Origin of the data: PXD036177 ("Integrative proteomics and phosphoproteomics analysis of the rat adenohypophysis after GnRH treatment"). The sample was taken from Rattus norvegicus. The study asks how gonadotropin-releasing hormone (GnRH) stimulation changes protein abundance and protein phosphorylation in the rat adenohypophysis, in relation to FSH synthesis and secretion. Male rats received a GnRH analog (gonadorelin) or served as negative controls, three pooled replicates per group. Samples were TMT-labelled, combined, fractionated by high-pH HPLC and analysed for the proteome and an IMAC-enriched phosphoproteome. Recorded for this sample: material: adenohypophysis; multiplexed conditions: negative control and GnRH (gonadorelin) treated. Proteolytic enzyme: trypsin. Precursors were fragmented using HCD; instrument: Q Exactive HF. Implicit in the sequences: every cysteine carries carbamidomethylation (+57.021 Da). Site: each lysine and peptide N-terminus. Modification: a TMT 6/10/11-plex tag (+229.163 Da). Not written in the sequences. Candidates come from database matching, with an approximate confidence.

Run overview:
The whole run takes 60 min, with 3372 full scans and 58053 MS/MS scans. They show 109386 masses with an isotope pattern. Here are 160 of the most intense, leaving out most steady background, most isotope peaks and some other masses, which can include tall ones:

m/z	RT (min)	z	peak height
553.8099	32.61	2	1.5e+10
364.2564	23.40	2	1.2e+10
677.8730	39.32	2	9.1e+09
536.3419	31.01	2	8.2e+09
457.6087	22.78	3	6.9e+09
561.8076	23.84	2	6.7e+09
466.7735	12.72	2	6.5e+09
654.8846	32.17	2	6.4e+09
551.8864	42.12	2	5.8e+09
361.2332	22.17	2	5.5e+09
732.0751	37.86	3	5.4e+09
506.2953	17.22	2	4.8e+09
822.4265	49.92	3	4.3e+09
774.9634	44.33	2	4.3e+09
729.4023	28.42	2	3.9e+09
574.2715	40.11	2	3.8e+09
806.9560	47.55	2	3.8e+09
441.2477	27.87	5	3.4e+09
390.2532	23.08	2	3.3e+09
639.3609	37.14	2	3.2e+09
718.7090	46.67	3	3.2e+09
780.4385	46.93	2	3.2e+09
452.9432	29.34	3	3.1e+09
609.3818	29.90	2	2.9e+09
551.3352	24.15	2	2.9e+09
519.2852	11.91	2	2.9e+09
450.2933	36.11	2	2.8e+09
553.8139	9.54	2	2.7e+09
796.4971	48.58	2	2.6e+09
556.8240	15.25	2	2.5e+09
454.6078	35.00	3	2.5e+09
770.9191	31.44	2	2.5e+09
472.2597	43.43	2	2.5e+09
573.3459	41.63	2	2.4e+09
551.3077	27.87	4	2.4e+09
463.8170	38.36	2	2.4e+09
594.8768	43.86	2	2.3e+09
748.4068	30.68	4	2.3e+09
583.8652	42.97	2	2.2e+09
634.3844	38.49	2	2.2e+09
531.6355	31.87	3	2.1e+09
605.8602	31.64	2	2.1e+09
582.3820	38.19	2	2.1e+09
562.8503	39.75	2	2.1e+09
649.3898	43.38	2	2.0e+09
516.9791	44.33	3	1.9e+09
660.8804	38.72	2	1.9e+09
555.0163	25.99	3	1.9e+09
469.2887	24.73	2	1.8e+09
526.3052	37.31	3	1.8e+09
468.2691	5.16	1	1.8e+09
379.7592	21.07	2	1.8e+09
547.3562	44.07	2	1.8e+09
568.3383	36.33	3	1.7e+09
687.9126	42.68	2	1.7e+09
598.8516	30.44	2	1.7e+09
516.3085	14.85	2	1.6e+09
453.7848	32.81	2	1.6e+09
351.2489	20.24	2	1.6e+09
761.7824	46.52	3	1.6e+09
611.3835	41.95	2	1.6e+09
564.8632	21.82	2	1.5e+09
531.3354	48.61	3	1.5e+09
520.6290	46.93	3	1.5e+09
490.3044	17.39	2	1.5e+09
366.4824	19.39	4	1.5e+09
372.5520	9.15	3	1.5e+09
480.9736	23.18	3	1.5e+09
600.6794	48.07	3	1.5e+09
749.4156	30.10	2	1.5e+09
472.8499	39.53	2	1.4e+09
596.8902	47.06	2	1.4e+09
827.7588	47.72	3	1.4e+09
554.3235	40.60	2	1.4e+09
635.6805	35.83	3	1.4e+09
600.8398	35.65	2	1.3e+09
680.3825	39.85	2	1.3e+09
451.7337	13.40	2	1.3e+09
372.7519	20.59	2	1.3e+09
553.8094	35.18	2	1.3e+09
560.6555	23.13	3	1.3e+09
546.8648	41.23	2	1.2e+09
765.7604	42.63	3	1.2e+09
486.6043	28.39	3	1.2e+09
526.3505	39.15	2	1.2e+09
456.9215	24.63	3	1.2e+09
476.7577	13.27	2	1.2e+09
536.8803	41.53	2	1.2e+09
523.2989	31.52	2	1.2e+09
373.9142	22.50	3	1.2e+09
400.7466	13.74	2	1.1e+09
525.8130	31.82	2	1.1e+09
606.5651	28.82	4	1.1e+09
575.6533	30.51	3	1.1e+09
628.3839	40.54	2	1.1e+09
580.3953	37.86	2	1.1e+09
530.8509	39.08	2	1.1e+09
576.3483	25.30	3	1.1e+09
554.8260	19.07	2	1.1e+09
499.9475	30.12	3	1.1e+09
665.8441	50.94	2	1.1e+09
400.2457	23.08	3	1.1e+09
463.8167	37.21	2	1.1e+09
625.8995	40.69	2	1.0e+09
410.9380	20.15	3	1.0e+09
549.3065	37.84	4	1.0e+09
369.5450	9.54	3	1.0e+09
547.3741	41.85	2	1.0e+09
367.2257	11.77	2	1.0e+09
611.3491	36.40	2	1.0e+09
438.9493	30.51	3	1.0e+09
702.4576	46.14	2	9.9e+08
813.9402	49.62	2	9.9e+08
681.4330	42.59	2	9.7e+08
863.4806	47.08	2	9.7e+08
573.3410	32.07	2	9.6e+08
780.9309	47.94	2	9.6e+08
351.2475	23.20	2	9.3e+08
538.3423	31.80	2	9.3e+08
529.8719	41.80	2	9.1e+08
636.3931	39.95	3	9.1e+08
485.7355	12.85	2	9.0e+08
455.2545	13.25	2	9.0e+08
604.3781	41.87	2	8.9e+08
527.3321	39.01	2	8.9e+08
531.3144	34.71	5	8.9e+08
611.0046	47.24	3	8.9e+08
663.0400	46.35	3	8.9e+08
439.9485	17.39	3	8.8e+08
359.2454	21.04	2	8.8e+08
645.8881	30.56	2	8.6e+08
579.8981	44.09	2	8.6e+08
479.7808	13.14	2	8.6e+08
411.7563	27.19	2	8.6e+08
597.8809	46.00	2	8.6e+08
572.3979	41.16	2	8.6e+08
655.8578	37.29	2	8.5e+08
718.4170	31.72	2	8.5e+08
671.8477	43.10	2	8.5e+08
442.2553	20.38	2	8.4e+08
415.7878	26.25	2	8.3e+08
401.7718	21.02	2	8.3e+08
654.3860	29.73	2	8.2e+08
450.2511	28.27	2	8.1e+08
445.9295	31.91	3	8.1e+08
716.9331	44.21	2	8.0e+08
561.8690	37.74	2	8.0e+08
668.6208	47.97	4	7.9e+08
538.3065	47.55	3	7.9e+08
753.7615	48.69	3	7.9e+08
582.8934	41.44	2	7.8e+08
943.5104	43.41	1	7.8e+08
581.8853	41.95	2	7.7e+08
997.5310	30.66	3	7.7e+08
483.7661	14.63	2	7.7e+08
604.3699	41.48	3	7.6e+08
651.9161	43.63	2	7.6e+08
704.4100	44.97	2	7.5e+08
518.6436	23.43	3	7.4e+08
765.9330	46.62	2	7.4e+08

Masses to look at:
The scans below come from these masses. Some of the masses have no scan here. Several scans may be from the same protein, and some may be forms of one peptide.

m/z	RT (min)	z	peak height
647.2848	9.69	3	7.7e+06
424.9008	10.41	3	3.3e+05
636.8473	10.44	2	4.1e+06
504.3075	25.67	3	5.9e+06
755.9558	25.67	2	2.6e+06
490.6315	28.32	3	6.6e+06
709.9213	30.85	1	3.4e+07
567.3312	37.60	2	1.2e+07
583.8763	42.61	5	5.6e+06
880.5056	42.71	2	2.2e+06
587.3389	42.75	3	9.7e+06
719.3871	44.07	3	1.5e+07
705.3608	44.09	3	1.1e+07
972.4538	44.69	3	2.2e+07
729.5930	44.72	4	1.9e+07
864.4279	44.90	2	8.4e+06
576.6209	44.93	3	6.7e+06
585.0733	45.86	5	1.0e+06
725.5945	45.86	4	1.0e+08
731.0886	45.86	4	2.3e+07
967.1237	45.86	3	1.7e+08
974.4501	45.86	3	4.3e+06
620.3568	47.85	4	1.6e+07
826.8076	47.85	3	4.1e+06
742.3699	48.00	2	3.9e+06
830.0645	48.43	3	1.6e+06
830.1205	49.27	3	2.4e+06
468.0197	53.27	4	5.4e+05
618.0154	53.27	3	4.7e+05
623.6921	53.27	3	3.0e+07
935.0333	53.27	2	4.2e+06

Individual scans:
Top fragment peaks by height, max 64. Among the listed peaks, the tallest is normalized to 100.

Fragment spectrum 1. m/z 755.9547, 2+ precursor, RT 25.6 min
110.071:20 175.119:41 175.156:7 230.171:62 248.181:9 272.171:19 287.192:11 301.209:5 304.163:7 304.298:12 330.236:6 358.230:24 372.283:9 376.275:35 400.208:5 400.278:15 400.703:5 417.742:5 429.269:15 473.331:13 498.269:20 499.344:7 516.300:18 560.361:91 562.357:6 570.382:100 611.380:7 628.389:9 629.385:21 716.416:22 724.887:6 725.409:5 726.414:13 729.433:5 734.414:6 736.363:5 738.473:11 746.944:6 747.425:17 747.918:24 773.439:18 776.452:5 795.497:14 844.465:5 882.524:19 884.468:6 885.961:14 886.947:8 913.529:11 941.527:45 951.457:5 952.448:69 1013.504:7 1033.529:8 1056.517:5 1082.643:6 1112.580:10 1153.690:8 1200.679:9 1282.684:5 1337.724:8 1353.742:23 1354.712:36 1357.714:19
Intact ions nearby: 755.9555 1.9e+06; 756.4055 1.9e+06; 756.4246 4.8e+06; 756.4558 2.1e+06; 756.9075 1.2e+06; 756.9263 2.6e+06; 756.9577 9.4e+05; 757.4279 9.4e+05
Interpreted peaks: 376.275 -> y1 +K, 473.331 -> y2 +P, 570.382 -> y3 +P, 738.473 -> y5 +PA, 795.497 -> y6 +G, 882.524 -> y7 +S, 1082.643 -> y9 +SI, 1153.690 -> y10 +A, 358.230 -> b1 +Q, 429.269 -> b2 +A, 516.300 -> b3 +S, 629.385 -> b4 +I, 716.416 -> b5 +S, 773.439 -> b6 +G, 941.527 -> b8 +PA, 611.380 -> b4-18, 330.236 -> a1, 913.529 -> a8, 746.944 -> precursor-18^2, 230.171 -> tag ion
Peptide: QASISGPAPPK
Confidence in the match: 0.99
Source protein: Synapsin-1 (Syn1, P09951)

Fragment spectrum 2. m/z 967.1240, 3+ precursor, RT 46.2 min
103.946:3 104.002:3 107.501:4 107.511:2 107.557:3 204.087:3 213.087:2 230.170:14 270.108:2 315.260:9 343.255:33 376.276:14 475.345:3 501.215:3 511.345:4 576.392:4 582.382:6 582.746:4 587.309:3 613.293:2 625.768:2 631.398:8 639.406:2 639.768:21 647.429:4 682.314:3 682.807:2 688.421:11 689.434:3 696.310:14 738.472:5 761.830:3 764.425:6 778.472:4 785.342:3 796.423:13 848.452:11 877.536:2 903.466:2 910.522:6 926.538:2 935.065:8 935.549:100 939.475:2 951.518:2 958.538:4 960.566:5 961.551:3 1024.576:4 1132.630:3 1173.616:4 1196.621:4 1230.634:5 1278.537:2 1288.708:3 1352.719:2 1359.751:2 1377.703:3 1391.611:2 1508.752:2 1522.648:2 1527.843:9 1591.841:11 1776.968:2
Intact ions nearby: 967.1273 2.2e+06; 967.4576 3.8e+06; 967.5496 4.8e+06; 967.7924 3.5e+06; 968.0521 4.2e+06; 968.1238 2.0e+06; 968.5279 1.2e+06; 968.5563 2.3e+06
Interpreted peaks: 376.276 -> y1 +K, 631.398 -> y4 +PGT, 688.421 -> y5 +G, 848.452 -> y6 +C, 1173.616 -> y9 +PDI, 587.309 -> y9^2, 1230.634 -> y10 +G, 1377.703 -> y11 +F, 1508.752 -> y12 +M, 613.293 -> b3 +DMH, 785.342 -> b5 +GD, 501.215 -> b7^2 +SE, 582.746 -> b8^2 +Y, 1278.537 -> b9 +N, 639.768 -> b9^2, 1391.611 -> b10 +I, 696.310 -> b10^2, 1522.648 -> b11 +M, 761.830 -> b11^2, 270.108 -> int GPD, 230.170 -> tag ion
Peptide: DMHGDSEYNIMFGPDICGPGTK
Confidence in the match: 0.99
Source protein: Calreticulin (Calr, P18418)

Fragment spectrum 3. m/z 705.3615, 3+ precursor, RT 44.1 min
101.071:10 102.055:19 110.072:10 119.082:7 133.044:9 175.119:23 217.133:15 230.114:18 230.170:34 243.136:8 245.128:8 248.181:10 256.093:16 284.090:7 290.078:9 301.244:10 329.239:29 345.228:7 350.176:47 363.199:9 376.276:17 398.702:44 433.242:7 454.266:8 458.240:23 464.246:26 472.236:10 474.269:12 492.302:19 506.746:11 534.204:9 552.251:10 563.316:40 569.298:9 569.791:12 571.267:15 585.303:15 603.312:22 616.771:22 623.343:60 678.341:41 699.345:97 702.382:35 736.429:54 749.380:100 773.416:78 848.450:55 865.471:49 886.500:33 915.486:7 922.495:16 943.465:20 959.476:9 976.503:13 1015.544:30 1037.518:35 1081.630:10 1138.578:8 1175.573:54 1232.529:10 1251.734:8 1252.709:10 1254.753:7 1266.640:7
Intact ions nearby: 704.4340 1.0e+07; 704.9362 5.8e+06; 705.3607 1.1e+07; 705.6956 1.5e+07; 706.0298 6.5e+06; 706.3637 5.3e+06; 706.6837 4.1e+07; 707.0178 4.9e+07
Interpreted peaks: 175.119 -> y1 +R, 363.199 -> y3 +TS, 464.246 -> y4 +T, 563.316 -> y5 +V, 678.341 -> y6 +D, 749.380 -> y7 +A, 848.450 -> y8 +V, 976.503 -> y9 +Q, 329.239 -> b1 +V, 492.302 -> b2 +Y, 623.343 -> b3 +M, 736.429 -> b4 +L, 865.471 -> b5 +E, 922.495 -> b6 +G, 1037.518 -> b7 +D, 1138.578 -> b8 +T, 1266.640 -> b9 +Q, 245.128 -> y2-17, 959.476 -> y9-17, 301.244 -> a1, 230.114 -> int TQ, 243.136 -> int LE, 101.071 -> immonium Q, 102.055 -> immonium E, 230.170 -> tag ion
Peptide: VYMLEGDTQVADVTTSR
Confidence in the match: 0.99
Source protein: Fatty acid synthase (Fasn, P12785)

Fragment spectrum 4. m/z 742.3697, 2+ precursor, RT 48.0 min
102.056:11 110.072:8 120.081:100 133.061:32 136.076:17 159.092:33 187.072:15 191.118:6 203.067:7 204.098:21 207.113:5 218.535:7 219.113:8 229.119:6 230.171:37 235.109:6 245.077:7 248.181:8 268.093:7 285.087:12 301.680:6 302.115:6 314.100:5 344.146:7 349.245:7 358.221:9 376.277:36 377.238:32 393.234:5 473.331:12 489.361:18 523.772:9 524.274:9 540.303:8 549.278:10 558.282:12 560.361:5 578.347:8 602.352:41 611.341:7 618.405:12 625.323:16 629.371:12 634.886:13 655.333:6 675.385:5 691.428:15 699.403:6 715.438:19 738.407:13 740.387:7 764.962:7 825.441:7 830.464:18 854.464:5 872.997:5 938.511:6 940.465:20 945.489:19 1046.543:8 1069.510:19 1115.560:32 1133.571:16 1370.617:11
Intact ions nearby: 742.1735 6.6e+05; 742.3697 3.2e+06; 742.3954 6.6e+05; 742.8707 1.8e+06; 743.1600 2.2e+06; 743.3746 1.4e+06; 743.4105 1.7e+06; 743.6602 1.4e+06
Interpreted peaks: 133.061 -> y1 +N, 204.098 -> y2 +A, 377.238 -> b1 +F, 602.352 -> b3 +PQ, 715.438 -> b4 +L, 830.464 -> b5 +D, 945.489 -> b6 +D, 1046.543 -> b7 +T, 1133.571 -> b8 +S, 187.072 -> y2-17, 1115.560 -> b8-18, 349.245 -> a1, 344.146 -> int LDD, 120.081 -> immonium F, 230.171 -> tag ion
Peptide: FPQLDDTSFAN
Confidence in the match: 0.99
Source protein: Fatty acid synthase (Fasn, P12785)

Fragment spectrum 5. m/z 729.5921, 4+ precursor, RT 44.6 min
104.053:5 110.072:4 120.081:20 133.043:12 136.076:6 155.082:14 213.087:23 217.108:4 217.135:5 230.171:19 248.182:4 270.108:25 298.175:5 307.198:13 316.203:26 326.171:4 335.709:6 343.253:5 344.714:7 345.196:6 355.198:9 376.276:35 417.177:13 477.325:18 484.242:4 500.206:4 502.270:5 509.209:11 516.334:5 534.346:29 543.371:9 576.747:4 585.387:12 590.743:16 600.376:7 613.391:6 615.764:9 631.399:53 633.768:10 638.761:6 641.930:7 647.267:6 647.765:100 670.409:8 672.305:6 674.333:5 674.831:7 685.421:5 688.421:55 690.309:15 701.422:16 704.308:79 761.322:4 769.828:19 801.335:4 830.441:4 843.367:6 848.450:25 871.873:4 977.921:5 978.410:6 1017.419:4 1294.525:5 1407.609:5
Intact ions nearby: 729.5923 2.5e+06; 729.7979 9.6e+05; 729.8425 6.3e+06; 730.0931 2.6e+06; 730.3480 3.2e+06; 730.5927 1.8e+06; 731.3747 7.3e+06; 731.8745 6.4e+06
Relative to scan 2, the neutral mass is about 15.99 Da heavier. Shared peaks include that scan's y1, y4, y5 and y6. Moved by the same mass, divided by the ion's charge: scan 2's b5 to 801.335, b7^2 to 509.209, b8^2 to 590.743, b9 to 1294.525, b9^2 to 647.765.
Interpreted peaks: 376.276 -> y1 +K, 477.325 -> y2 +T, 534.346 -> y3 +G, 631.399 -> y4 +P, 316.203 -> y4^2, 688.421 -> y5 +G, 344.714 -> y5^2, 848.450 -> y6 +C, 345.196 -> b1 +D, 801.335 -> b5, 1017.419 -> b7 +SE, 509.209 -> b7^2, 590.743 -> b8^2 +Y, 1294.525 -> b9 +N, 647.765 -> b9^2, 1407.609 -> b10 +I, 704.308 -> b10^2, 769.828 -> b11^2 +M, 843.367 -> b12^2 +F, 871.873 -> b13^2 +G, 977.921 -> b15^2 +PD, 516.334 -> y3-18, 613.391 -> y4-18, 307.198 -> y4-18^2, 670.409 -> y5-18, 335.709 -> y5-18^2, 830.441 -> y6-18, 500.206 -> b7-18^2, 638.761 -> b9-18^2, 761.322 -> b11-17^2, 155.082 -> int GP, 213.087 -> int PD, 270.108 -> int GPD, 326.171 -> int PDI, 417.177 -> int FGPD, 104.053 -> immonium M, 110.072 -> immonium H, 120.081 -> immonium F, 133.043 -> immonium C(cam), 136.076 -> immonium Y, 230.171 -> tag ion
Peptide: DM(ox)HGDSEYNIMFGPDICGPGTK
Confidence in the match: 0.99
Source protein: Calreticulin (Calr, P18418)

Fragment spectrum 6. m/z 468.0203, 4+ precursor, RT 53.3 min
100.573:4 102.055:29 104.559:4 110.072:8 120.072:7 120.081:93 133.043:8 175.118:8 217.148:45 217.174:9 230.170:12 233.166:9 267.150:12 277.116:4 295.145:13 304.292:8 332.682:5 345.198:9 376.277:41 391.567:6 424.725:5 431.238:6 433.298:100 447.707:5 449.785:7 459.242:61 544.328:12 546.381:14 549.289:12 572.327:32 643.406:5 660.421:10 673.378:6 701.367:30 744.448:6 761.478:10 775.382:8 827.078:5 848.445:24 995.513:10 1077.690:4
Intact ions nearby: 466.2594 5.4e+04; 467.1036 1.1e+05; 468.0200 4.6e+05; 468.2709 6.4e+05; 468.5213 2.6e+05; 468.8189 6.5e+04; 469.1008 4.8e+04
Interpreted peaks: 376.277 -> y1 +K, 433.298 -> y2 +G, 217.148 -> y2^2, 546.381 -> y3 +L, 660.421 -> y4 +N, 761.478 -> y5 +T, 345.198 -> b1 +D, 459.242 -> b2 +N, 572.327 -> b3 +L, 701.367 -> b4 +E, 848.445 -> b5 +F, 995.513 -> b6 +F, 643.406 -> y4-17, 744.448 -> y5-17, 431.238 -> a2, 544.328 -> a3, 673.378 -> a4, 267.150 -> int FF-28, 295.145 -> int FF, 102.055 -> immonium E, 120.081 -> immonium F, 230.170 -> tag ion
Peptide: DNLEFFLTNLGK
Confidence in the match: 0.99
Source protein: Fatty acid synthase (Fasn, P12785)

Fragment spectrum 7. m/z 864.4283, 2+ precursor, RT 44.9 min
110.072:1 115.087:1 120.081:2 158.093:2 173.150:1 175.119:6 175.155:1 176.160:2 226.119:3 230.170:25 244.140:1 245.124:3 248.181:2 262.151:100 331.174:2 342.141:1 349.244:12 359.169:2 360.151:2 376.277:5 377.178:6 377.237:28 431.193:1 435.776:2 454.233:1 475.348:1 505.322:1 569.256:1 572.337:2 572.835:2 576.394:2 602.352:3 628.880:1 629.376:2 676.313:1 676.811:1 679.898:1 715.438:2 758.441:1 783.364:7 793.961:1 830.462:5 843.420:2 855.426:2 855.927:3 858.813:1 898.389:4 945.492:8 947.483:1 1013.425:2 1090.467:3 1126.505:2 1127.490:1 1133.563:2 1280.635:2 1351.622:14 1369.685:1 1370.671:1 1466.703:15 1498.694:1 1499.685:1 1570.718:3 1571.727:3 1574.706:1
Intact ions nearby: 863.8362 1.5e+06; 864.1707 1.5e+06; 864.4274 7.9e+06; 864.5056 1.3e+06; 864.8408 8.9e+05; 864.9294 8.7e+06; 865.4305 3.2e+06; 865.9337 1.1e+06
Relative to scan 4, this peptide measures about 244.12 Da heavier. Shared peaks include that scan's b1, b3, b4, b5, b6 and b8. Moved by the same mass: that scan's y1 to 377.178 (y3 here).
Interpreted peaks: 175.119 -> y1 +R, 262.151 -> y2 +S, 377.178 -> y3 +N(deam), 783.364 -> y7, 898.389 -> y8 +D, 1013.425 -> y9 +D, 1126.505 -> y10 +L, 1351.622 -> y12 +PQ, 676.313 -> y12^2, 377.237 -> b1 +F, 602.352 -> b3 +PQ, 715.438 -> b4 +L, 830.462 -> b5 +D, 945.492 -> b6 +D, 1133.563 -> b8 +TS, 1280.635 -> b9 +F, 1466.703 -> b11 +AN(deam), 158.093 -> y1-17, 244.140 -> y2-18, 245.124 -> y2-17, 359.169 -> y3-18, 360.151 -> y3-17, 431.193 -> y4-17, 349.244 -> a1, 855.426 -> precursor-18^2, 226.119 -> int PQ, 454.233 -> int PQLD, 569.256 -> int PQLDD, 120.081 -> immonium F, 230.170 -> tag ion, 676.811 -> y12^2 iso1, 855.927 -> precursor-18^2 iso1
Peptide: FPQLDDTSFAN(deam)SR
Confidence in the match: 0.99
Source protein: Fatty acid synthase (Fasn, P12785)

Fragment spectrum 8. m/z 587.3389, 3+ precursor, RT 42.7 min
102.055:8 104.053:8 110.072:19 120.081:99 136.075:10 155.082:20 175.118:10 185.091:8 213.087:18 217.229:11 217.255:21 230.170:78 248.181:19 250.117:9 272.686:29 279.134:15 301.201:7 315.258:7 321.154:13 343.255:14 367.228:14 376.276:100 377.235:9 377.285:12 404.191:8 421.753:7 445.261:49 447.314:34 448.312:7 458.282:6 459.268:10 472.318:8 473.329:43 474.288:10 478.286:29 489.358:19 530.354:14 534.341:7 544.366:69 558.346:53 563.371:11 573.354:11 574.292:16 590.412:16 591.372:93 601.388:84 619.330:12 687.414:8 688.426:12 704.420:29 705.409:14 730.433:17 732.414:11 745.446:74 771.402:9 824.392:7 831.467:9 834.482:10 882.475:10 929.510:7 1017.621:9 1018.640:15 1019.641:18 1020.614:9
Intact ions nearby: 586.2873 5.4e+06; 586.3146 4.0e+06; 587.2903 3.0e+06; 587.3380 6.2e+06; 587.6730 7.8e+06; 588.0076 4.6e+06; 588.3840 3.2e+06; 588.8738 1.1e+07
Interpreted peaks: 376.276 -> y1 +K, 447.314 -> y2 +A, 544.366 -> y3 +P, 272.686 -> y3^2, 601.388 -> y4 +G, 301.201 -> y4^2, 730.433 -> y5 +E, 377.235 -> b1 +F, 478.286 -> b2 +T, 591.372 -> b3 +L, 688.426 -> b4 +P, 745.446 -> b5 +G, 573.354 -> b3-18, 563.371 -> a3, 155.082 -> int PG, 185.091 -> int PS, 102.055 -> immonium E, 120.081 -> immonium F, 230.170 -> tag ion
Peptide: FTLPGPSTEGPAK
Confidence in the match: 0.99
Source protein: Protein rogdi homolog (Rogdi, Q4V7D2)

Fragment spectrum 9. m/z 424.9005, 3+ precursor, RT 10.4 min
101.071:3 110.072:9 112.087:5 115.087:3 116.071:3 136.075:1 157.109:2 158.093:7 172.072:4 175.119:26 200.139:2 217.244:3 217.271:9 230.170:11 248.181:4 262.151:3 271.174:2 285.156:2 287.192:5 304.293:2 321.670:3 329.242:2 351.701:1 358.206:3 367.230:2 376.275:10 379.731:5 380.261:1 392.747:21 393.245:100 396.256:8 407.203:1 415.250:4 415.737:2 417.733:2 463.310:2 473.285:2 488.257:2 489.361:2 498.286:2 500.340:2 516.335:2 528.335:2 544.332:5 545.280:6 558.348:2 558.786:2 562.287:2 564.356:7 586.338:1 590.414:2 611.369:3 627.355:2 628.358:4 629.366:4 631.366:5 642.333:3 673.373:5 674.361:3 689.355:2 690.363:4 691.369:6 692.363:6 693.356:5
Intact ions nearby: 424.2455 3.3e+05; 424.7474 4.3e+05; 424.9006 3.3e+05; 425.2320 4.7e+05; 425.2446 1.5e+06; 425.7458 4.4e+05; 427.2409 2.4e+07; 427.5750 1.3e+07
Interpreted peaks: 175.119 -> y1 +R, 488.257 -> y4 +GQQ, 545.280 -> y5 +G, 642.333 -> y6 +P, 321.670 -> y6^2, 329.242 -> b1 +V, 544.332 -> b4 +SGA, 631.366 -> b5 +S, 157.109 -> y1-18, 158.093 -> y1-17, 516.335 -> a4, 101.071 -> immonium Q, 112.087 -> immonium R-17, 230.170 -> tag ion
Peptide: VSGASPGGQQR
Confidence in the match: 0.99
Source protein: Synapsin-1 (Syn1, P09951)

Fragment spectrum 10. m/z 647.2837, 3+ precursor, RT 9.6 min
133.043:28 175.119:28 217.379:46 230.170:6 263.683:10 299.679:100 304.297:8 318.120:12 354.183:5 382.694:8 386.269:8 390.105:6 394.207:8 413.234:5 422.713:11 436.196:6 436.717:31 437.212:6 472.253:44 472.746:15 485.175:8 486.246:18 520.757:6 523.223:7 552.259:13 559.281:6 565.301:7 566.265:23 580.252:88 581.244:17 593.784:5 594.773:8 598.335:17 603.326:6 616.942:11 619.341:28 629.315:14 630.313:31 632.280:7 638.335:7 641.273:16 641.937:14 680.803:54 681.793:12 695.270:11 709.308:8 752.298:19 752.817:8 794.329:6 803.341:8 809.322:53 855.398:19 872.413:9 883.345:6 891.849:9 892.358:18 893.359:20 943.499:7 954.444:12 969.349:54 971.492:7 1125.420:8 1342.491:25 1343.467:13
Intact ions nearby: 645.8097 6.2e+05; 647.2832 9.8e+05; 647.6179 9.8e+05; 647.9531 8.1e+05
Interpreted peaks: 175.119 -> y1 +R, 436.196 -> y3 +TC, 523.223 -> y4 +S, 580.252 -> y5 +G, 695.270 -> y6 +D, 752.298 -> y7 +G, 809.322 -> y8 +G, 969.349 -> y9 +C, 485.175 -> y9^2, 1125.420 -> y11 +GV, 1342.491 -> y13 +GC, 386.269 -> b1 +R, 299.679 -> b3^2 +PD, 872.413 -> b6 +GCG, 436.717 -> b6^2, 971.492 -> b7 +V, 486.246 -> b7^2, 566.265 -> b8^2 +C, 594.773 -> b9^2 +G, 680.803 -> b11^2 +GD, 709.308 -> b12^2 +G, 752.817 -> b13^2 +S, 803.341 -> b14^2 +T, 318.120 -> y2-17, 638.335 -> b4-17, 855.398 -> b6-17, 943.499 -> a7, 641.273 -> precursor-18^3, 390.105 -> int DGCG, 133.043 -> immonium C(cam), 230.170 -> tag ion
Peptide: RPDGCGVCGGDGSTCR
Confidence in the match: 0.99
Source protein: ADAMTS-like protein 4 (Adamtsl4, Q4FZU4)

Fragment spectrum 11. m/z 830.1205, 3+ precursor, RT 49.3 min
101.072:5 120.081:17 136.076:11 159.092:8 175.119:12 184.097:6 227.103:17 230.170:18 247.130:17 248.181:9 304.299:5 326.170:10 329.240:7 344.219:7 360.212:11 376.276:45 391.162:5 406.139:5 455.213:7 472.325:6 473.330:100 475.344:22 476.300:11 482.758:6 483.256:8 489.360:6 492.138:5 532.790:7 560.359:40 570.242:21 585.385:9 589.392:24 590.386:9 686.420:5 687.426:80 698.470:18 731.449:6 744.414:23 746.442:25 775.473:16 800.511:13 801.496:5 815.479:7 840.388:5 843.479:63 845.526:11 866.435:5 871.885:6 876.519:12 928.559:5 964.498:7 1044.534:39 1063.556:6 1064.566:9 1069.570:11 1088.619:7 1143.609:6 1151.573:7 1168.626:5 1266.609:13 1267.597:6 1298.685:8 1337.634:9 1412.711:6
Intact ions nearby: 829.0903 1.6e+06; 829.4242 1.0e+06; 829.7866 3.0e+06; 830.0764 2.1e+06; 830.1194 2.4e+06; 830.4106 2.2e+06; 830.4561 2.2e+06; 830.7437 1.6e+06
Interpreted peaks: 376.276 -> y1 +K, 475.344 -> y2 +V, 687.426 -> y4 +PD, 344.219 -> y4^2, 800.511 -> y5 +L, 928.559 -> y6 +Q, 744.414 -> b5, 843.479 -> b6 +V, 1069.570 -> b8 +PE, 1168.626 -> b9 +V, 1412.711 -> b11 +ED, 964.498 -> y15-17^2, 815.479 -> a6, 326.170 -> int VPE, 391.162 -> int DFQ, 455.213 -> int PEVE, 570.242 -> int PEVED, 101.072 -> immonium Q, 120.081 -> immonium F, 230.170 -> tag ion
Peptide: AELSNVPEVEDFQLPDVK isolated at M+1
Confidence in the match: 0.99
Source protein: Poly [ADP-ribose] polymerase (Parp4, A0A096MK99)

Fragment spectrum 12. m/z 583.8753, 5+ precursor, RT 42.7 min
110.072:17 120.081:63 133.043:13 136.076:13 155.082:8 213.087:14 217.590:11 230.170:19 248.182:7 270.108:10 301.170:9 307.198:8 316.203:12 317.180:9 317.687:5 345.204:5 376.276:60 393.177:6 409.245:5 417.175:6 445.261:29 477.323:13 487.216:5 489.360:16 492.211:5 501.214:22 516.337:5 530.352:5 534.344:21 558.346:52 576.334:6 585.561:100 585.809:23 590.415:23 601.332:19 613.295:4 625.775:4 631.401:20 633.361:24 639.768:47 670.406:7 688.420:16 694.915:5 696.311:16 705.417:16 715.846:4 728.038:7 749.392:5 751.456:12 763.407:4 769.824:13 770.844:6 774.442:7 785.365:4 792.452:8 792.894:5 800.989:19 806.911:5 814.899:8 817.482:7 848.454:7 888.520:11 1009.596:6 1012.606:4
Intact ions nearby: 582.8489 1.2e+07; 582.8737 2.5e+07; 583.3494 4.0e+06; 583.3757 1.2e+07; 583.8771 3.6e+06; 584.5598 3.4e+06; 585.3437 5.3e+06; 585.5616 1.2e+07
The same neutral mass as scan 5, at another charge, but 2 min earlier. A modification may sit on another residue here, which would move the fragments between the two sites. Shared peaks include scan 5's b11^2, y1, y2, y3, y4, y4^2, y5 and y6.
Interpreted peaks: 376.276 -> y1 +K, 477.323 -> y2 +T, 534.344 -> y3 +G, 631.401 -> y4 +P, 316.203 -> y4^2, 688.420 -> y5 +G, 848.454 -> y6 +C, 613.295 -> b3 +DMH, 393.177 -> b5^2 +GD, 501.214 -> b7^2 +SE, 639.768 -> b9^2 +YN, 696.311 -> b10^2 +I, 769.824 -> b11^2 +M(ox), 516.337 -> y3-18, 307.198 -> y4-18^2, 670.406 -> y5-18, 492.211 -> b7-18^2, 155.082 -> int GP, 213.087 -> int PD, 270.108 -> int GPD, 417.175 -> int FGPD, 110.072 -> immonium H, 120.081 -> immonium F, 133.043 -> immonium C(cam), 136.076 -> immonium Y, 230.170 -> tag ion
Peptide: DMHGDSEYNIM(ox)FGPDICGPGTK
Confidence in the match: 0.99
Source protein: Calreticulin (Calr, P18418)

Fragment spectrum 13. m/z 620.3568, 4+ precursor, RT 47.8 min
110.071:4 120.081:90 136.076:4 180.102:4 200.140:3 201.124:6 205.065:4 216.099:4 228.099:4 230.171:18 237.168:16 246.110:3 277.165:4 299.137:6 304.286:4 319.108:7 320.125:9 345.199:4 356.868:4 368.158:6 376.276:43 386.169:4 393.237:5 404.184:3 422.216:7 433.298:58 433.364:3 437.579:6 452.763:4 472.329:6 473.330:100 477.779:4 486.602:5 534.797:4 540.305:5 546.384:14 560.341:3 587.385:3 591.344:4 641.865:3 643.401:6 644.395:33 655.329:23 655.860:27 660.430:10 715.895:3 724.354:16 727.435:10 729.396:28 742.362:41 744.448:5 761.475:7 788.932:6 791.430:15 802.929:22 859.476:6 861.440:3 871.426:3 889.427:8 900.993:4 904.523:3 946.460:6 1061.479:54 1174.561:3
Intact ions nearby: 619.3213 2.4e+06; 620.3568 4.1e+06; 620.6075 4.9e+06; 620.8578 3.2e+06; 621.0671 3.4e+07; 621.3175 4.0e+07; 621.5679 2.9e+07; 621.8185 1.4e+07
Relative to scan 6, the neutral mass is about 609.35 Da heavier. Shared peaks include that scan's b1, y1, y2, y3, y4 and y5.
Interpreted peaks: 376.276 -> y1 +K, 433.298 -> y2 +G, 546.384 -> y3 +L, 660.430 -> y4 +N, 761.475 -> y5 +T, 345.199 -> b1 +D, 477.779 -> b4^2 +HKD, 534.797 -> b5^2 +N, 356.868 -> b5^3, 591.344 -> b6^2 +L, 655.860 -> b7^2 +E, 437.579 -> b7^3, 729.396 -> b8^2 +F, 486.602 -> b8^3, 802.929 -> b9^2 +F, 859.476 -> b10^2 +L, 643.401 -> y4-17, 744.448 -> y5-17, 900.993 -> b11-18^2, 216.099 -> int TN, 110.071 -> immonium H, 120.081 -> immonium F, 230.171 -> tag ion
Peptide: DHKDNLEFFLTNLGK
Confidence in the match: 0.99
Source protein: Fatty acid synthase (Fasn, P12785)
Likely co-fragmented peptide: YFDSFGDLSSASAIM(ox)GNPK, 4+, precursor 621.07. Ions: 473.330 -> y2, 540.305 -> b2, 644.395 -> y4, 655.329 -> b3, 742.362 -> b4, 791.430 -> y5, 904.523 -> y6, 946.460 -> b6, 1061.479 -> b7, 1174.561 -> b8

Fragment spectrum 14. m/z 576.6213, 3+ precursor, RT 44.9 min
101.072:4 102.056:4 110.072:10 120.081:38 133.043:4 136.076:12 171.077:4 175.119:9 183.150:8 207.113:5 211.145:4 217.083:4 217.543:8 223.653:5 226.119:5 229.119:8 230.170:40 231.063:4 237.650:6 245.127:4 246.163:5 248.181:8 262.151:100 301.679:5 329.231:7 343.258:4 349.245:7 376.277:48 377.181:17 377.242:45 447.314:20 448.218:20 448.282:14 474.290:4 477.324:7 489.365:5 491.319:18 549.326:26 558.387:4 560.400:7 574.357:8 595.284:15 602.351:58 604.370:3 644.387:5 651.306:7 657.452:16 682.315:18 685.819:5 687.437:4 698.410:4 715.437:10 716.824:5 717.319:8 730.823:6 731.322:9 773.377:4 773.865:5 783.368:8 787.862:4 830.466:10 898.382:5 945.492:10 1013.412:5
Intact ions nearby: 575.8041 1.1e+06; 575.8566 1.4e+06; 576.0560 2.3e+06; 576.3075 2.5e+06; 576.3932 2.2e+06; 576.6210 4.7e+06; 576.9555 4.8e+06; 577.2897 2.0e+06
The same neutral mass as scan 7, at another charge and at about the same time. The peaks in common include that scan's b5, b6, y1, y2, y3, y7, y8 and y9.
Interpreted peaks: 175.119 -> y1 +R, 262.151 -> y2 +S, 377.181 -> y3 +N(deam), 448.218 -> y4 +A, 595.284 -> y5 +F, 682.315 -> y6 +S, 783.368 -> y7 +T, 898.382 -> y8 +D, 1013.412 -> y9 +D, 377.242 -> b1 +F, 474.290 -> b2 +P, 602.351 -> b3 +Q, 715.437 -> b4 +L, 830.466 -> b5 +D, 945.492 -> b6 +D, 245.127 -> y2-17, 698.410 -> b4-17, 349.245 -> a1, 574.357 -> a3, 687.437 -> a4, 217.083 -> int DT, 226.119 -> int PQ, 229.119 -> int LD, 231.063 -> int DD, 101.072 -> immonium Q, 120.081 -> immonium F, 230.170 -> tag ion
Peptide: FPQLDDTSFAN(deam)SR
Confidence in the match: 0.99
Source protein: Fatty acid synthase (Fasn, P12785)

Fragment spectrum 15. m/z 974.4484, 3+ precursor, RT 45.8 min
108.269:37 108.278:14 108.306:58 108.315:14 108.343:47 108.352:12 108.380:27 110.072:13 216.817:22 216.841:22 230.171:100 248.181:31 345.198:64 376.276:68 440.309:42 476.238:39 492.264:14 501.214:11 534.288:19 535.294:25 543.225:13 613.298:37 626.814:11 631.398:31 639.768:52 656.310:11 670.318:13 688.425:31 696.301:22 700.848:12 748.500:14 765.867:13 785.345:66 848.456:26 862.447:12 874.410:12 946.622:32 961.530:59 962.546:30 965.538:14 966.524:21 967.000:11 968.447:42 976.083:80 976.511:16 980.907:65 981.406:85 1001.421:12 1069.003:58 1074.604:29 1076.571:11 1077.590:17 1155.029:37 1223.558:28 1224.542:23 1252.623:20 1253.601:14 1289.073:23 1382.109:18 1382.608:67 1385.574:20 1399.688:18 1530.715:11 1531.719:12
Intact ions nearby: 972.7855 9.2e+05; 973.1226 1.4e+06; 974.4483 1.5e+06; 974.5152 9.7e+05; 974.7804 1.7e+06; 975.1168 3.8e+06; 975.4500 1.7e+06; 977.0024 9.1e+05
Relative to scan 2, the neutral mass is about 21.97 Da heavier. Recurring here: that scan's b3, b5, b7^2, b9^2, y1, y4, y5 and y6. Shifted by that mass: that scan's y10 to 1252.623, y11 to 1399.688, y12 to 1530.715.
Interpreted peaks: 376.276 -> y1 +K, 631.398 -> y4 +PGT, 688.425 -> y5 +G, 848.456 -> y6 +C, 961.530 -> y7 +I, 1252.623 -> y10 +GPD(na), 626.814 -> y10^2, 1399.688 -> y11 +F, 1530.715 -> y12 +M, 765.867 -> y12^2, 1069.003 -> y17^2, 1155.029 -> y19^2 +GD, 1223.558 -> y20^2 +H, 1289.073 -> y21^2 +M, 345.198 -> b1 +D, 476.238 -> b2 +M, 613.298 -> b3 +H, 670.318 -> b4 +G, 785.345 -> b5 +D, 1001.421 -> b7 +SE, 501.214 -> b7^2, 639.768 -> b9^2 +YN, 980.907 -> b15^2, 968.447 -> precursor-18^3, 110.072 -> immonium H, 230.171 -> tag ion, 981.406 -> b15^2 iso1, 1531.719 -> y12 iso1
Peptide: DMHGDSEYNIMFGPDICGPGTK, carrying a sodium ion in place of a proton (+21.982 Da) at an undetermined site
Confidence in the match: 0.90
Source protein: Calreticulin (Calr, P18418)

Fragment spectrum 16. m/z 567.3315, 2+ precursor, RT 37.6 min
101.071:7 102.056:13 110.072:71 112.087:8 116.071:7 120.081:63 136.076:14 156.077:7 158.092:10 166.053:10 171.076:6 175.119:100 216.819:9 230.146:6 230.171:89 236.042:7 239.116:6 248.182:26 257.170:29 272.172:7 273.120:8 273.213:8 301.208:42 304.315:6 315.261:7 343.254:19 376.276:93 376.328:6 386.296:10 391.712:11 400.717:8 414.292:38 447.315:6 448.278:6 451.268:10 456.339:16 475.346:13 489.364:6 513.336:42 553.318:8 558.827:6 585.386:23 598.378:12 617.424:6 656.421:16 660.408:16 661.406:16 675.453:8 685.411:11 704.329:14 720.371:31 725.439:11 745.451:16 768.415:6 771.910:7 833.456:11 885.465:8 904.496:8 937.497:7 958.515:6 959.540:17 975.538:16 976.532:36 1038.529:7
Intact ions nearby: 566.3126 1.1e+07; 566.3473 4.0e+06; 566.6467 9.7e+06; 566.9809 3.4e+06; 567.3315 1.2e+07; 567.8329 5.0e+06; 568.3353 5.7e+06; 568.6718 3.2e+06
Interpreted peaks: 175.119 -> y1 +R, 720.371 -> y6, 833.456 -> y7 +I, 301.208 -> b1 +A, 414.292 -> b2 +I, 598.378 -> b4 +PS, 745.451 -> b5 +F, 959.540 -> b7 +VD, 158.092 -> y1-17, 273.120 -> y2-17, 273.213 -> a1, 386.296 -> a2, 112.087 -> immonium R-17, 120.081 -> immonium F, 230.171 -> tag ion
Peptide: AIPSFVDR
Confidence in the match: 0.95
Source protein: Ubiquitin carboxyl-terminal hydrolase 16 (Usp16, Q2KJ09)

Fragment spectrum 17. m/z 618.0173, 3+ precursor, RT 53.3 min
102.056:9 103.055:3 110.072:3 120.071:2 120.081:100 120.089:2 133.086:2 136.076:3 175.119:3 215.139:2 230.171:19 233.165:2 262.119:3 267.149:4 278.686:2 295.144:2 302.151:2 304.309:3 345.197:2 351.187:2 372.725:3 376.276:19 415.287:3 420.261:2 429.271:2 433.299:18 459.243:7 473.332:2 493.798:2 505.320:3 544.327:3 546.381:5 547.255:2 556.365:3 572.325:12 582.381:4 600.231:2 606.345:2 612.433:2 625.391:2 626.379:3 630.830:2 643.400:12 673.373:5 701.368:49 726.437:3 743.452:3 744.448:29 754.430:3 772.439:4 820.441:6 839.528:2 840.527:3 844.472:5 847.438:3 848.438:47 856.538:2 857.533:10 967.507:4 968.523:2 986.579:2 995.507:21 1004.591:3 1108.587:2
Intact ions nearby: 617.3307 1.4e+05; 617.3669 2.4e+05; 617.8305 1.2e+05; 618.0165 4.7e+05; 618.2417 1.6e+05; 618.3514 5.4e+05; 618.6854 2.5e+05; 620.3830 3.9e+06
Against scan 6, the neutral mass is about 17.02 Da lighter. Shared peaks include scan 6's b2, b3, b4, b5, b6, y1, y2 and y3. Moved by the same mass: that scan's y4 to 643.400, y5 to 744.448.
Interpreted peaks: 376.276 -> y1 +K, 433.299 -> y2 +G, 546.381 -> y3 +L, 643.400 -> y4 +N(-nh3), 744.448 -> y5 +T, 372.725 -> y5^2, 857.533 -> y6 +L, 429.271 -> y6^2, 1004.591 -> y7 +F, 754.430 -> y11^2, 345.197 -> b1 +D, 459.243 -> b2 +N, 572.325 -> b3 +L, 701.368 -> b4 +E, 848.438 -> b5 +F, 995.507 -> b6 +F, 1108.587 -> b7 +L, 415.287 -> y2-18, 625.391 -> y4-18, 626.379 -> y4-17, 726.437 -> y5-18, 839.528 -> y6-18, 420.261 -> y6-18^2, 493.798 -> y7-18^2, 544.327 -> a3, 673.373 -> a4, 820.441 -> a5, 967.507 -> a6, 215.139 -> int LT, 267.149 -> int FF-28, 295.144 -> int FF, 102.056 -> immonium E, 120.081 -> immonium F, 230.171 -> tag ion
Peptide: DNLEFFLTN(-nh3)LGK
Confidence in the match: 0.75
Source protein: Fatty acid synthase (Fasn, P12785), if the peptide is right

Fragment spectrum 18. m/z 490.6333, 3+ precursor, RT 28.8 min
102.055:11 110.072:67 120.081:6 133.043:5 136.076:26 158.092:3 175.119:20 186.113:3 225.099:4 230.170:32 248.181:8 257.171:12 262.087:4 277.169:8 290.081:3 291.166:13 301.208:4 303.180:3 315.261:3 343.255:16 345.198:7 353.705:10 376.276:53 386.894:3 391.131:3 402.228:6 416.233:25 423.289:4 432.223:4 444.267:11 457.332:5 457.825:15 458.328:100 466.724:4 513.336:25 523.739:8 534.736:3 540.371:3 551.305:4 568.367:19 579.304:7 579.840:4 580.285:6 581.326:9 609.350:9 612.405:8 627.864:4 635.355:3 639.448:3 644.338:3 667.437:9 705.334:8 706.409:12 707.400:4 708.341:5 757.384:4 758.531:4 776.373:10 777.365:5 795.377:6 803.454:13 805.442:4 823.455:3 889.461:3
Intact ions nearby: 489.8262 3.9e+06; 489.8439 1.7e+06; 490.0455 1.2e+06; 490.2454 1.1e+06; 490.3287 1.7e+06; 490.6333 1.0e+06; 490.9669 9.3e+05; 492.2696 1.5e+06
Interpreted peaks: 175.119 -> y1 +R, 609.350 -> y5, 706.409 -> y6 +P, 353.705 -> y6^2, 803.454 -> y7 +P, 402.228 -> y7^2, 343.255 -> b1 +I, 568.367 -> b3 +PQ, 667.437 -> b4 +V, 158.092 -> y1-17, 315.261 -> a1, 540.371 -> a3, 110.072 -> immonium H, 230.170 -> tag ion
Peptide: IPQVPPPTHVR
Confidence in the match: 0.75
Source protein: ADAMTS-like protein 4 (Adamtsl4, Q4FZU4), if the peptide is right

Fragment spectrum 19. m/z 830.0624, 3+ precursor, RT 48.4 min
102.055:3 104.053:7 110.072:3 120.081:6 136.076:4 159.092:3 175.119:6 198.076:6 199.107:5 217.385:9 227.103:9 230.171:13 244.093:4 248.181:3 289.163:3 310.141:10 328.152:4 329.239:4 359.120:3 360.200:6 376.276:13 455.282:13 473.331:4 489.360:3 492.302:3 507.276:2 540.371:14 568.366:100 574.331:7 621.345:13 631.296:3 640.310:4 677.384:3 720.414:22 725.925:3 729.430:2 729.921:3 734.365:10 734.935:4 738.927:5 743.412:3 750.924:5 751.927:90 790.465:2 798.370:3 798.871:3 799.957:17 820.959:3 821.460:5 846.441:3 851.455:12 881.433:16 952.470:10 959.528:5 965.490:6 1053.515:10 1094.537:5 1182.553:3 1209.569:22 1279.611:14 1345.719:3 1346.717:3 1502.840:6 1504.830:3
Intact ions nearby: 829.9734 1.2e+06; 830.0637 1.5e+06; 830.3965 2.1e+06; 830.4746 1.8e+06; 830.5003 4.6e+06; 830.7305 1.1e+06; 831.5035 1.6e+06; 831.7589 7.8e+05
Interpreted peaks: 175.119 -> y1 +R, 289.163 -> y2 +N, 360.200 -> y3 +A, 574.331 -> y5 +TL, 734.365 -> y6 +C, 881.433 -> y7 +F, 952.470 -> y8 +A, 1053.515 -> y9 +T, 1182.553 -> y10 +E, 1279.611 -> y11 +P, 640.310 -> y11^2, 329.239 -> b1 +V, 492.302 -> b2 +Y, 621.345 -> b3 +E, 720.414 -> b4 +V, 851.455 -> b5 +M, 965.490 -> b6 +N, 1094.537 -> b7 +E, 1209.569 -> b8 +D, 310.141 -> int PET-18, 328.152 -> int PET, 359.120 -> int NED, 102.055 -> immonium E, 104.053 -> immonium M, 120.081 -> immonium F, 136.076 -> immonium Y, 230.171 -> tag ion
Peptide: VYEVMNEDPETAFCTLANR
Confidence in the match: 0.99
Source protein: Ubiquitin carboxyl-terminal hydrolase 16 (Usp16, Q2KJ09)

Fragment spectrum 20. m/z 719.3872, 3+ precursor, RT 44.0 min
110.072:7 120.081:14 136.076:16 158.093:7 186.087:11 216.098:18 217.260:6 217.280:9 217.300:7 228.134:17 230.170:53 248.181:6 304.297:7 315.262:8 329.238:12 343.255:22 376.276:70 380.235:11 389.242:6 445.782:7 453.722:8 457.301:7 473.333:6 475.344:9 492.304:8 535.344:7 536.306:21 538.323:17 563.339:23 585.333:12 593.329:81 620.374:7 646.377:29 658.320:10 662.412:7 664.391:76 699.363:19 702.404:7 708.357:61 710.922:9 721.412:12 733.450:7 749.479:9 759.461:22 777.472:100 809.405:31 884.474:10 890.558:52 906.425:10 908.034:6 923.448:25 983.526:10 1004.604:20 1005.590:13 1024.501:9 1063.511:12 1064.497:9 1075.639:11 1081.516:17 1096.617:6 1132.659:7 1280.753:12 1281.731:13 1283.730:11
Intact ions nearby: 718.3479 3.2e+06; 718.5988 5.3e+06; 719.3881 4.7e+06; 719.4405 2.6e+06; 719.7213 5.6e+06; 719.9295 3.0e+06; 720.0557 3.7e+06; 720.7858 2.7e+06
Interpreted peaks: 376.276 -> y1 +K, 536.306 -> y2 +C, 593.329 -> y3 +G, 708.357 -> y4 +D, 809.405 -> y5 +T, 923.448 -> y6 +N, 1024.501 -> y7 +T, 1081.516 -> y8 +G, 329.238 -> b1 +V, 492.304 -> b2 +Y, 563.339 -> b3 +A, 664.391 -> b4 +T, 777.472 -> b5 +I, 890.558 -> b6 +L, 1004.604 -> b7 +N, 1075.639 -> b8 +A, 1132.659 -> b9 +G, 906.425 -> y6-17, 1063.511 -> y8-18, 1064.497 -> y8-17, 646.377 -> b4-18, 759.461 -> b5-18, 535.344 -> a3, 749.479 -> a5, 158.093 -> int NA-28, 186.087 -> int NA, 216.098 -> int TN, 228.134 -> int LN, 136.076 -> immonium Y, 230.170 -> tag ion
Peptide: VYATILNAGTNTDGCK
Confidence in the match: 0.99
Source protein: Fatty acid synthase (Fasn, P12785)

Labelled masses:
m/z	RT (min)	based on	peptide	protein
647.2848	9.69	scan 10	RPDGCGVCGGDGSTCR	Adamtsl4
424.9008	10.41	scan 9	VSGASPGGQQR	Syn1
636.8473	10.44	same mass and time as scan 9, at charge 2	VSGASPGGQQR	Syn1
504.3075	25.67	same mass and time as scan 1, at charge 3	QASISGPAPPK	Syn1
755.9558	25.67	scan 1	QASISGPAPPK	Syn1
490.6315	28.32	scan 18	IPQVPPPTHVR (uncertain)	Adamtsl4, if the peptide is right
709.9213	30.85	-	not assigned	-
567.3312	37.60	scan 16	AIPSFVDR	Usp16
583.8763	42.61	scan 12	DMHGDSEYNIM(ox)FGPDICGPGTK	Calr
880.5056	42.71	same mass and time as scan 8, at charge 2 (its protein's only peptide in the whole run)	FTLPGPSTEGPAK	Rogdi (rests on one peptide)
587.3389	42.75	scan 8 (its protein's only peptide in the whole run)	FTLPGPSTEGPAK	Rogdi (rests on one peptide)
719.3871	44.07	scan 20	VYATILNAGTNTDGCK	Fasn
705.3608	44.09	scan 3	VYMLEGDTQVADVTTSR	Fasn
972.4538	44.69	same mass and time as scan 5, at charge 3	DM(ox)HGDSEYNIMFGPDICGPGTK	Calr
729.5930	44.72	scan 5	DM(ox)HGDSEYNIMFGPDICGPGTK	Calr
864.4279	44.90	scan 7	FPQLDDTSFAN(deam)SR	Fasn
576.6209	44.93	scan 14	FPQLDDTSFAN(deam)SR	Fasn
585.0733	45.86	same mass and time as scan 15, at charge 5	DMHGDSEYNIMFGPDICGPGTK, carrying a sodium ion in place of a proton (+21.982 Da) at an undetermined site	Calr
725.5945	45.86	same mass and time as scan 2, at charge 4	DMHGDSEYNIMFGPDICGPGTK	Calr
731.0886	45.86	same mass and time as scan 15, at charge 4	DMHGDSEYNIMFGPDICGPGTK, carrying a sodium ion in place of a proton (+21.982 Da) at an undetermined site	Calr
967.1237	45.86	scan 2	DMHGDSEYNIMFGPDICGPGTK	Calr
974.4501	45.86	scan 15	DMHGDSEYNIMFGPDICGPGTK and a sodium ion in place of a proton (+21.982 Da), position not fixed by the fragments	Calr
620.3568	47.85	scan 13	DHKDNLEFFLTNLGK	Fasn
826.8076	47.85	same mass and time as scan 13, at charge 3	DHKDNLEFFLTNLGK	Fasn
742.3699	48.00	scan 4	FPQLDDTSFAN	Fasn
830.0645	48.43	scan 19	VYEVMNEDPETAFCTLANR	Usp16
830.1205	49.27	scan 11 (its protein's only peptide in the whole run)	AELSNVPEVEDFQLPDVK isolated at M+1	Parp4 (rests on one peptide)
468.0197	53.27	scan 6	DNLEFFLTNLGK	Fasn
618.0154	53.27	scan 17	DNLEFFLTN(-nh3)LGK (uncertain)	Fasn, if the peptide is right
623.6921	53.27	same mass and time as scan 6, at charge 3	DNLEFFLTNLGK	Fasn
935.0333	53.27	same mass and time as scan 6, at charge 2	DNLEFFLTNLGK	Fasn

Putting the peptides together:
- Scans 1 and 9: 2 peptides of Synapsin-1 (Syn1, P09951). These scans cover residues 564-585 of its 704 residues.
- Scans 3, 4, 6, 7, 13, 14 and 20: 6 peptides of Fatty acid synthase (Fasn, P12785). These scans cover residues 242-257, 788-802, 1067-1083 and 1706-1718 of its 2505 residues. Scan 17 may belong here too.
- Scans 16 and 19: 2 peptides of Ubiquitin carboxyl-terminal hydrolase 16 (Usp16, Q2KJ09). These scans cover residues 349-356 and 607-625 of its 826 residues.